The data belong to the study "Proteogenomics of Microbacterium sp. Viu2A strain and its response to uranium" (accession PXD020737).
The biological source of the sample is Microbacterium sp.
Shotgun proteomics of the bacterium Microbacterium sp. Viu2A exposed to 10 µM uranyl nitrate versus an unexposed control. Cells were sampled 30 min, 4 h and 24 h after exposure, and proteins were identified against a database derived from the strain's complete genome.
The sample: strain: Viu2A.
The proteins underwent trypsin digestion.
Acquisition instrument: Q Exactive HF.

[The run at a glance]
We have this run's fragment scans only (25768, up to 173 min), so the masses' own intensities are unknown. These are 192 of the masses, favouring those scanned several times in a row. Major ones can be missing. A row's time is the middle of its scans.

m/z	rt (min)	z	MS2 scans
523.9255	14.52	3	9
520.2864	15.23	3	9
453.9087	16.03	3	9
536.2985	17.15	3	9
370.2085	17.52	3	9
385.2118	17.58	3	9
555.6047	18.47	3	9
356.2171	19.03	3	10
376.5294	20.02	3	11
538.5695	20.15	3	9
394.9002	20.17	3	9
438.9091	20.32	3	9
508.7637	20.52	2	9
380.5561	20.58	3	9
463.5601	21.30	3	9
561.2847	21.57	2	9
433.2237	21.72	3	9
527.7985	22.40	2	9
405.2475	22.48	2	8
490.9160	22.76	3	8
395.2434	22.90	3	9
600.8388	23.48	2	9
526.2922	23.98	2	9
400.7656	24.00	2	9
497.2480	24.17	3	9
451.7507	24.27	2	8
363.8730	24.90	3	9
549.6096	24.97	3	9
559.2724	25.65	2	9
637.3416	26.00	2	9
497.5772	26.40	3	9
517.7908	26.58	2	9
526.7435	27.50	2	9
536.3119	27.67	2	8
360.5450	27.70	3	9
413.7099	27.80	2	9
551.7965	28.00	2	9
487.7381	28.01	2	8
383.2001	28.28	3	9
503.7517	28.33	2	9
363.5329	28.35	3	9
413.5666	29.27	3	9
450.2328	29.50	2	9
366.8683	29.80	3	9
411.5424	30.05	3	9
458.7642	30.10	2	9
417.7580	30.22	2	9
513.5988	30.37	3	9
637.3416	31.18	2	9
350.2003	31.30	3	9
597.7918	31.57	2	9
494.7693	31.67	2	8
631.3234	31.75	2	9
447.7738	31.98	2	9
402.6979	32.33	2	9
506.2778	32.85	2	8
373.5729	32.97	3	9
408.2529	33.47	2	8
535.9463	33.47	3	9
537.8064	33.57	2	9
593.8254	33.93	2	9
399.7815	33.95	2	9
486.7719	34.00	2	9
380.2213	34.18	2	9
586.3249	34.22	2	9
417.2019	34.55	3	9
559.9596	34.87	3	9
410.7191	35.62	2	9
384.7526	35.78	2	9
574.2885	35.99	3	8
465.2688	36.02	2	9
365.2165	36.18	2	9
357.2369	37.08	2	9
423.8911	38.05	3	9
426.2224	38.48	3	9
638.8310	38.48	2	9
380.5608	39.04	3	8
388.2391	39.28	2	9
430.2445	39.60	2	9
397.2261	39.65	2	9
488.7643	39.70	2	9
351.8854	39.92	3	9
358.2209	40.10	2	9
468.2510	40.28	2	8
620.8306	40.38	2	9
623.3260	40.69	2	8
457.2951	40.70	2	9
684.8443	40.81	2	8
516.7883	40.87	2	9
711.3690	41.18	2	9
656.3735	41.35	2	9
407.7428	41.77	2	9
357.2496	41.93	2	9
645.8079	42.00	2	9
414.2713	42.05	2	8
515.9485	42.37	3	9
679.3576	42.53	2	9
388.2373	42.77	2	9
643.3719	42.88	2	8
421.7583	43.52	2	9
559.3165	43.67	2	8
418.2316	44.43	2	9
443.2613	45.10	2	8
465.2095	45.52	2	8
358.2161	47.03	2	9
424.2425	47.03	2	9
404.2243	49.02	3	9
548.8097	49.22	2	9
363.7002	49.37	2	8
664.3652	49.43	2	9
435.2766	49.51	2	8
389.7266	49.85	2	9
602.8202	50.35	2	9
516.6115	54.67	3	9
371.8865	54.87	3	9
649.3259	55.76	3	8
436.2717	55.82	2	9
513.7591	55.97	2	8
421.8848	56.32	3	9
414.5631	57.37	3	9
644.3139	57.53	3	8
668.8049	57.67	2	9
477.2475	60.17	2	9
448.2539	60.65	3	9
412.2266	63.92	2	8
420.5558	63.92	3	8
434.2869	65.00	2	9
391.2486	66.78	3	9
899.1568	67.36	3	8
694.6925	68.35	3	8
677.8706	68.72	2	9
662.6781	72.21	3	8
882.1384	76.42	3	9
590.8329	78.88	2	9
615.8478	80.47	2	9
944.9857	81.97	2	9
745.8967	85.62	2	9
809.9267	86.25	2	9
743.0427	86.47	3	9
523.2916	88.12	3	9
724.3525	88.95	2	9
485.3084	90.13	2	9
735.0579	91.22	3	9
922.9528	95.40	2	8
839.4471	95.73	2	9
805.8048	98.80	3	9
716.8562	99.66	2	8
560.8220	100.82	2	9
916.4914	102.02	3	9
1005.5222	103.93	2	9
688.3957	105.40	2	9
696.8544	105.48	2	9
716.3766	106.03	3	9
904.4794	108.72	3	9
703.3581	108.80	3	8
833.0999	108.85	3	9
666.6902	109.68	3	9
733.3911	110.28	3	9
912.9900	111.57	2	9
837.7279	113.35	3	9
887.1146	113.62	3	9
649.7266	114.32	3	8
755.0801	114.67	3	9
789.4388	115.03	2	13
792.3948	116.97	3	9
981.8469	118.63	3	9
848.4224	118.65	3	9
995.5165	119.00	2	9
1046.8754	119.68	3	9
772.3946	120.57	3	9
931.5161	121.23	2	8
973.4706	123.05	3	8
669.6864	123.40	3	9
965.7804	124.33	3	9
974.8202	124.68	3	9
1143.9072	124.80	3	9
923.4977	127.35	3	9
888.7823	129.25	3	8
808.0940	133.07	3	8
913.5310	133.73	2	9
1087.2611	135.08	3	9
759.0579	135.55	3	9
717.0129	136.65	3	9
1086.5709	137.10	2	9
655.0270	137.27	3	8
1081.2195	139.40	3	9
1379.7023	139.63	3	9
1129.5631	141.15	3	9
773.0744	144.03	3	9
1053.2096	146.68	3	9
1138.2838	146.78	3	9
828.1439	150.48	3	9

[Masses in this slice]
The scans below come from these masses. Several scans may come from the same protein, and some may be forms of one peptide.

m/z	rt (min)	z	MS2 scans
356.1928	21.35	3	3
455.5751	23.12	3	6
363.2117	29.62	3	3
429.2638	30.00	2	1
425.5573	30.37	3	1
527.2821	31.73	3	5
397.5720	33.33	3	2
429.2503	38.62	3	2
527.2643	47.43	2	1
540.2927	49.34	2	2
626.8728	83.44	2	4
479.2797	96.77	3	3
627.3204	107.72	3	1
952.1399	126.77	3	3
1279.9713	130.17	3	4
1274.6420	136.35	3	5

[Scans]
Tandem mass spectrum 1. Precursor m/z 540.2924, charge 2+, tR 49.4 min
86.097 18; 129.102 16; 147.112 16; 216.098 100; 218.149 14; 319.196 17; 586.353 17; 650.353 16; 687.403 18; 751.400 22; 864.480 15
Peaks accounted for:
- 147.112: y1
- 218.149: y2
- 319.196: y3
- 650.353: y6
- 751.400: y7
- 864.480: y8
- 216.098: b2
- 129.102: y1-H2O
- 586.353: y6-CH4SO
- 687.403: y7-CH4SO
- 86.097: imm L/I
Candidates:
1) TNLTM[Oxidation]ALTAK 99%
Protein: 4-aminobutyrate aminotransferase (gabT, A0A4Y4B4Y3, Microbacterium maritypicum)

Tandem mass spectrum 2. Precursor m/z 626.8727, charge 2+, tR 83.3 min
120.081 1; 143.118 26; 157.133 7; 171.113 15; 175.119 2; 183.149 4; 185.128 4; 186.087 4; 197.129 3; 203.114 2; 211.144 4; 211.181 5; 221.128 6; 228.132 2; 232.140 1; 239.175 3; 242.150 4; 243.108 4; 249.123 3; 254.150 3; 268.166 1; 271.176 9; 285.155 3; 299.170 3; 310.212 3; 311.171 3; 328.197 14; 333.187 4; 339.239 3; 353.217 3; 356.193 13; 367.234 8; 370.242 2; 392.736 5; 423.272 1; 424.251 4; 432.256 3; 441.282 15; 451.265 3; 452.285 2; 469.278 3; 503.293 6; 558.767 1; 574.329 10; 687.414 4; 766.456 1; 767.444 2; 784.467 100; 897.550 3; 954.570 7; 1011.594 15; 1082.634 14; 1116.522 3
Peaks accounted for:
- 175.119: y1
- 232.140: y2
- 333.187: y3
- 432.256: y4
- 503.293: y5
- 574.329: y6
- 687.414: y7
- 784.467: y8
- 392.736: y8^2
- 897.550: y9
- 954.570: y10
- 1011.594: y11
- 1082.634: y12
- 171.113: b2
- 242.150: b3
- 299.170: b4
- 356.193: b5
- 469.278: b6
- 766.456: y8-H2O
- 767.444: y8-NH3
- 451.265: b6-H2O
- 143.118: a2
- 271.176: a4
- 328.197: a5
- 441.282: a6
- 157.133: int(IA-CO)
- 183.149: int(LP-CO)
- 185.128: int(IA)
- 186.087: int(AGG)
- 211.144: int(LP)
- 228.132: int(GGL)
- 268.166: int(GLP)
- 353.217: int(PLAA)
- 452.285: int(PLAAV)
Candidates:
1) GIAGGLPLAAVTGR 99%
Protein: 4-aminobutyrate aminotransferase (gabT, A0A4Y4B4Y3, Microbacterium maritypicum)

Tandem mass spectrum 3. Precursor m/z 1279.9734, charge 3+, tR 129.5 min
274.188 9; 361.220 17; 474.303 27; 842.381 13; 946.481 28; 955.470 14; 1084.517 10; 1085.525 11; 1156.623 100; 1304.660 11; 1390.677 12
Peaks accounted for:
- 274.188: y2
- 361.220: y3
- 474.303: y4
- 946.481: y8
- 1156.623: y10
- 1390.677: y12
- 842.381: b8
- 955.470: b9
- 1084.517: b10
- 1085.525: b10+i
Candidates:
1) ELNVEAEGIEIGPAPVEAVNSSELSM[Oxidation]PIEDLDLSVR 90%
Protein: DNA-directed RNA polymerase subunit alpha (NMQ05_14460, A0ACD4B485, Microbacterium maritypicum)

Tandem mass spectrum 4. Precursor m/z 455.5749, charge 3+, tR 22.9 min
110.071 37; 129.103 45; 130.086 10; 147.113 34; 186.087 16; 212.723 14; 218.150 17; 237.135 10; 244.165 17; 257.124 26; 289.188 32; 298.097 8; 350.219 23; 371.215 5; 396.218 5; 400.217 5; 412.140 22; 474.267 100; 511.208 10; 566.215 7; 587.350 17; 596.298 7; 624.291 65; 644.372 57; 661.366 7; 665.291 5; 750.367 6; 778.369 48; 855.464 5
Peaks accounted for:
- 147.113: y1
- 218.150: y2
- 289.188: y3
- 474.267: y5
- 587.350: y6
- 644.372: y7
- 371.215: y8^2
- 855.464: y10
- 350.219: b3
- 624.291: b6
- 778.369: b8
- 129.103: y1-H2O
- 130.086: y1-NH3
- 400.217: y4-NH3
- 596.298: a6
- 750.367: a8
- 186.087: int(GQ)
- 237.135: int(VH)
- 257.124: int(GQA)
- 298.097: int(HC[Carbamidomethyl])
- 412.140: int(HC[Carbamidomethyl]GG)
- 110.071: imm H
Candidates:
1) IVHC[Carbamidomethyl]GGPGLGQAAK 99%
Protein: 3-hydroxyisobutyrate dehydrogenase (MLI01_23000, A0A4Y4B6D2, Microbacterium maritypicum)

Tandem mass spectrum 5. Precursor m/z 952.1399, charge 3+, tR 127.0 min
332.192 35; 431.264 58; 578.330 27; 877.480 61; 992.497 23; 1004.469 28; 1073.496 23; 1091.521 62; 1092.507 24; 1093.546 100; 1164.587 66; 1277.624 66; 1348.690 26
Peaks accounted for:
- 332.192: y4
- 431.264: y5
- 578.330: y6
- 877.480: y9
- 992.497: y10
- 1093.546: y11
- 1164.587: y12
- 1348.690: y14
- 1004.469: b9
- 1091.521: b10
- 1073.496: b10-H2O
Candidates:
1) SIFDRNEAASWASAALATDGEIFVGGAK 90%
Protein: UDP-N-acetylglucosamine 1-carboxyvinyltransferase (murA, A0ACD4B1I0, Microbacterium maritypicum)

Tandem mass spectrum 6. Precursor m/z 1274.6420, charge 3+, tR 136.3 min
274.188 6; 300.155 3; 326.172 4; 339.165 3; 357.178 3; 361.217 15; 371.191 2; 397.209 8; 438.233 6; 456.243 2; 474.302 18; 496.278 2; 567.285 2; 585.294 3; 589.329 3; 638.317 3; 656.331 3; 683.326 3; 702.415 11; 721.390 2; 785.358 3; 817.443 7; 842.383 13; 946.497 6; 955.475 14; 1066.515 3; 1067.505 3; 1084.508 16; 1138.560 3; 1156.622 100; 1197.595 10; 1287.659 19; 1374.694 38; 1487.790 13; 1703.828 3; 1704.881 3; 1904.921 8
Compared with scan 3, this peptide measures about 15.99 Da lighter. The peaks in common include scan 3's b8, b9, b10, y2, y3, y4, y8 and y10. Shifted by that mass: scan 3's y12 to 1374.694.
Peaks accounted for:
- 274.188: y2
- 361.217: y3
- 474.302: y4
- 589.329: y5
- 702.415: y6
- 817.443: y7
- 946.497: y8
- 1156.622: y10
- 1287.659: y11
- 1374.694: y12
- 1487.790: y13
- 1703.828: y15
- 1904.921: y17
- 357.178: b3
- 456.243: b4
- 585.294: b5
- 656.331: b6
- 785.358: b7
- 842.383: b8
- 955.475: b9
- 1084.508: b10
- 1197.595: b11
- 339.165: b3-H2O
- 438.233: b4-H2O
- 567.285: b5-H2O
- 638.317: b6-H2O
- 1066.515: b10-H2O
- 1067.505: b10-NH3
- 300.155: int(VEA)
- 326.172: int(PVE)
- 371.191: int(AEGI)
- 397.209: int(EIGP)
- 496.278: int(PVEAV)
- 683.326: int(PIEDLD)
Candidates:
1) ELNVEAEGIEIGPAPVEAVNSSELSMPIEDLDLSVR 99%
Protein: DNA-directed RNA polymerase subunit alpha (NMQ05_14460, A0ACD4B485, Microbacterium maritypicum)

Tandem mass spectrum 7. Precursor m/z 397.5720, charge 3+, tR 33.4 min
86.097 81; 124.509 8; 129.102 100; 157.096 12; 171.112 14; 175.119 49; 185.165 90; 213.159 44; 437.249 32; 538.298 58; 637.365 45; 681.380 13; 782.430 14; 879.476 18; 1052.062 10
Peaks accounted for:
- 175.119: y1
- 681.380: y5
- 782.430: y6
- 879.476: y7
- 213.159: b2
- 185.165: a2
- 86.097: imm L/I
Candidates:
1) VLVPTQQHIR 99%
Protein: Isocitrate lyase (aceA, A0AAD3X355, Microbacterium maritypicum)

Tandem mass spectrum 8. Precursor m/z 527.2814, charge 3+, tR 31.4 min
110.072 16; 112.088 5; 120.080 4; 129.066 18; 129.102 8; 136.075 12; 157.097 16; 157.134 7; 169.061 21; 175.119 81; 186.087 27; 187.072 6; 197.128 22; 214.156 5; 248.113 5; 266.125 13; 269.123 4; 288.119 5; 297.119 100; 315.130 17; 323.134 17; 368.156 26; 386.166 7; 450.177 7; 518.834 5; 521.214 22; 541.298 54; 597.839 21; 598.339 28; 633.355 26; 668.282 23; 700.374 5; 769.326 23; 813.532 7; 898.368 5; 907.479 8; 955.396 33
Peaks accounted for:
- 175.119: y1
- 541.298: y9^2
- 597.839: y10^2
- 633.355: y11^2
- 187.072: b2
- 315.130: b4
- 386.166: b5
- 169.061: b2-H2O
- 297.119: b4-H2O
- 368.156: b5-H2O
- 129.066: int(AG)
- 110.072: imm H
- 112.088: imm R-NH3
- 598.339: y10^2+i
Candidates:
1) DAAGAIVALEHSRNR 90%
2) EGQAIGAHVTLRGDR 5%
Another sequence also explains some of the peaks.
Protein: Type IV secretion protein Rhs (RSA3_15680, A0A147F3R2, Microbacterium testaceum)
Probable co-eluting peptide: VGETFAC[Carbamidomethyl]DR [z=2] - b2 157.097, y3 450.177, y4 521.214, y5 668.282, y6 769.326, y7 898.368, y8 955.396

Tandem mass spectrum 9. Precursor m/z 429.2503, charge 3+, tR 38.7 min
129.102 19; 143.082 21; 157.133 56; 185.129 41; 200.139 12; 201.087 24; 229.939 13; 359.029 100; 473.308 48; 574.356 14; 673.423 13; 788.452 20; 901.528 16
Peaks accounted for:
- 473.308: y4
- 574.356: y5
- 673.423: y6
- 788.452: y7
- 901.528: y8
- 185.129: b2
- 129.102: y1-H2O
- 157.133: a2
- 143.082: int(AA)
- 201.087: int(AE)
Candidates:
1) LAAELDVTPTKK 99%
Protein: Ribosomal RNA small subunit methyltransferase A (rsmA, A0AAJ5SHP2, Microbacterium maritypicum)

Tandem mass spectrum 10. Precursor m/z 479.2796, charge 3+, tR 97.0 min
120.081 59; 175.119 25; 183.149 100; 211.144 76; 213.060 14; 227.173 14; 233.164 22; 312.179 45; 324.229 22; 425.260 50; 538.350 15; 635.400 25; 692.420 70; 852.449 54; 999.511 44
Peaks accounted for:
- 175.119: y1
- 312.179: y2
- 425.260: y3
- 538.350: y4
- 635.400: y5
- 692.420: y6
- 852.449: y7
- 999.511: y8
- 211.144: b2
- 324.229: b3
- 183.149: a2
- 227.173: int(IL)
- 120.081: imm F
Candidates:
1) IPILFC[Carbamidomethyl]GPLLHR 99%
Protein: UDP-N-acetylglucosamine 1-carboxyvinyltransferase (murA, A0ACD4B1I0, Microbacterium maritypicum)

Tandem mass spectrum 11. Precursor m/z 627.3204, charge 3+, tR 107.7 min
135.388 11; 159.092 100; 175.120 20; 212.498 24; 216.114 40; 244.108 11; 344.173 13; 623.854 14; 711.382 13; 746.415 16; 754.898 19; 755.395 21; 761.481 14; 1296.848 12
Peaks accounted for:
- 175.120: y1
- 761.481: y6
- 623.854: y10^2
- 754.898: y12^2
- 216.114: int(GW-CO)
- 244.108: int(GW)
- 159.092: imm W
- 755.395: y12^2+i
Candidates:
1) AGGWFDIQEDGILFRR 90%
Protein: UDP-N-acetylglucosamine 1-carboxyvinyltransferase (murA, A0ACD4B1I0, Microbacterium maritypicum)

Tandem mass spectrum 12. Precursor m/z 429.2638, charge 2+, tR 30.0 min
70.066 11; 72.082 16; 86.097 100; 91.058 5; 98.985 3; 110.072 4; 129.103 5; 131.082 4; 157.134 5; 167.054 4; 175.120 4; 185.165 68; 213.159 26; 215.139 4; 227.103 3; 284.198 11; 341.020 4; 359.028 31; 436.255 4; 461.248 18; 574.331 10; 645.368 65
Peaks accounted for:
- 175.120: y1
- 461.248: y4
- 574.331: y5
- 645.368: y6
- 213.159: b2
- 284.198: b3
- 185.165: a2
- 215.139: int(IT)
- 72.082: imm V
- 86.097: imm L/I
Candidates:
1) IVAITQGR 99%
Protein: Coenzyme F420-0:L-glutamate ligase (NMQ05_08385, A0ACD4BAV2, Microbacterium maritypicum)

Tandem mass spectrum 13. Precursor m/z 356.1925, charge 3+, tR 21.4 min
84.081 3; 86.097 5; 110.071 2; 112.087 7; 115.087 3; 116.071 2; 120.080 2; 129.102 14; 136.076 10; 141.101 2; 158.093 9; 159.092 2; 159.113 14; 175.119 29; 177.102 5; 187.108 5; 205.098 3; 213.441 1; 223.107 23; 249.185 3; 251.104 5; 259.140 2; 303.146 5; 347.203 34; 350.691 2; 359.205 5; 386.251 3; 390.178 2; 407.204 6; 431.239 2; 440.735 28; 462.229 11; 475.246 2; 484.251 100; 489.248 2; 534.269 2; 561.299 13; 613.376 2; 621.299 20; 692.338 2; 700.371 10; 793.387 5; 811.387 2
Peaks accounted for:
- 175.119: y1
- 347.203: y3
- 462.229: y4
- 561.299: y5
- 359.205: y6^2
- 440.735: y7^2
- 484.251: y8^2
- 187.108: b2
- 158.093: y1-NH3
- 259.140: y2-NH3
- 223.107: y4-NH3^2
- 700.371: y6-NH3
- 350.691: y6-NH3^2
- 475.246: y8-H2O^2
- 489.248: b4-NH3
- 159.113: a2
- 251.104: int(SY)
- 407.204: int(SYR)
- 534.269: int(YRVD)
- 112.087: imm R-NH3
- 136.076: imm Y
Candidates:
1) VSYRVDATR 99%
Protein: DNA-directed RNA polymerase subunit alpha (NMQ05_14460, A0ACD4B485, Microbacterium maritypicum)

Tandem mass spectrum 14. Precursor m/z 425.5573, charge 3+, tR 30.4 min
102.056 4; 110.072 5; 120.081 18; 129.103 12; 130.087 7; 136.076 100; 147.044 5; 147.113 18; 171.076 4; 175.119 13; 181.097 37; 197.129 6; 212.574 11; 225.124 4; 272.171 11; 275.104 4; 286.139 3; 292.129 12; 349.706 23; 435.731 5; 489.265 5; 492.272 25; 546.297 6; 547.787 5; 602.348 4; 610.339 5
Peaks accounted for:
- 175.119: y1
- 272.171: y2
- 349.706: y7^2
- 435.731: y9^2
- 492.272: y10^2
- 292.129: b2
- 610.339: y6-NH3
- 547.787: y11-NH3^2
- 275.104: b2-NH3
- 286.139: int(LGD)
- 136.076: imm Y
Candidates:
1) YQLGDAGAARPR 90%
Protein: AAA family ATPase (F6W70_07340, A0AAD3X4P7, Microbacterium maritypicum)

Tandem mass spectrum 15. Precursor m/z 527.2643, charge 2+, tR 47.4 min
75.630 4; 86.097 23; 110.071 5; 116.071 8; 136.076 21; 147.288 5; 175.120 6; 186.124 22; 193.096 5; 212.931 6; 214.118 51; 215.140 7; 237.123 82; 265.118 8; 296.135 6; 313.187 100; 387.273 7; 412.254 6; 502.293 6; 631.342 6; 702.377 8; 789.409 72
Peaks accounted for:
- 175.120: y1
- 387.273: y3
- 502.293: y4
- 631.342: y5
- 702.377: y6
- 789.409: y7
- 265.118: b2
- 237.123: a2
- 86.097: imm L/I
- 136.076: imm Y
Candidates:
1) TYSAEDVIR 99%
Protein: Isocitrate lyase (aceA, A0AAD3X355, Microbacterium maritypicum)

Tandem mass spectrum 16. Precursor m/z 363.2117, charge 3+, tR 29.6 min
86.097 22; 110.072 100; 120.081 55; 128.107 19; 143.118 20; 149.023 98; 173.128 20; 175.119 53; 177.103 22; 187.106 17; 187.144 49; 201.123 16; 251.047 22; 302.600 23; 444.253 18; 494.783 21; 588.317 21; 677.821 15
Peaks accounted for:
- 175.119: y1
- 588.317: y5
- 444.253: y8^2
- 494.783: y9^2
- 201.123: b2
- 173.128: a2
- 86.097: imm L/I
Candidates:
1) VTLSVEGARR 90%
Protein: Metal-dependent hydrolase (F6W70_06660, A0AAD3X4S2, Microbacterium maritypicum)

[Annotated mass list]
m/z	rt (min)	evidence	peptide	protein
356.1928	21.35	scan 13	VSYRVDATR	DNA-directed RNA polymerase subunit alpha (A0ACD4B485)
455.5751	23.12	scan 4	IVHC[Carbamidomethyl]GGPGLGQAAK	3-hydroxyisobutyrate dehydrogenase (A0A4Y4B6D2)
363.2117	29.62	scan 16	VTLSVEGARR	Metal-dependent hydrolase (A0AAD3X4S2)
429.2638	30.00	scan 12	IVAITQGR	Coenzyme F420-0:L-glutamate ligase (A0ACD4BAV2)
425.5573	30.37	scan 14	YQLGDAGAARPR	AAA family ATPase (A0AAD3X4P7)
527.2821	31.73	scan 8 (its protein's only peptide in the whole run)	DAAGAIVALEHSRNR	Type IV secretion protein Rhs (A0A147F3R2) (rests on one peptide)
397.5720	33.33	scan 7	VLVPTQQHIR	aceA
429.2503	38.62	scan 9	LAAELDVTPTKK	rsmA
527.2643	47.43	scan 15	TYSAEDVIR	aceA
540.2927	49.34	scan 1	TNLTM[Oxidation]ALTAK	gabT
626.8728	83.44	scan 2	GIAGGLPLAAVTGR	gabT
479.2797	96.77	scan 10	IPILFC[Carbamidomethyl]GPLLHR	murA
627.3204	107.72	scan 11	AGGWFDIQEDGILFRR	murA
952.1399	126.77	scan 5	SIFDRNEAASWASAALATDGEIFVGGAK	murA
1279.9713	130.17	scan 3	ELNVEAEGIEIGPAPVEAVNSSELSM[Oxidation]PIEDLDLSVR	DNA-directed RNA polymerase subunit alpha (A0ACD4B485)
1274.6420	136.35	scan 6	ELNVEAEGIEIGPAPVEAVNSSELSMPIEDLDLSVR	DNA-directed RNA polymerase subunit alpha (A0ACD4B485)

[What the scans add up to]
- Scans 1 and 2: 2 peptides of 4-aminobutyrate aminotransferase (gabT, A0A4Y4B4Y3, Microbacterium maritypicum). These scans cover residues 171-180 and 299-312 of its 454 residues.
- Scans 3, 6 and 13: 2 peptides of DNA-directed RNA polymerase subunit alpha (NMQ05_14460, A0ACD4B485, Microbacterium maritypicum). These scans cover residues 174-182 and 224-259 of its 329 residues.
- Scans 5, 10 and 11: 3 peptides of UDP-N-acetylglucosamine 1-carboxyvinyltransferase (murA, A0ACD4B1I0, Microbacterium maritypicum). These scans cover residues 114-125, 251-278 and 292-307 of its 455 residues.
- Scans 7 and 15: 2 peptides of Isocitrate lyase (aceA, A0AAD3X355, Microbacterium maritypicum). These scans cover residues 43-51 and 211-220 of its 441 residues.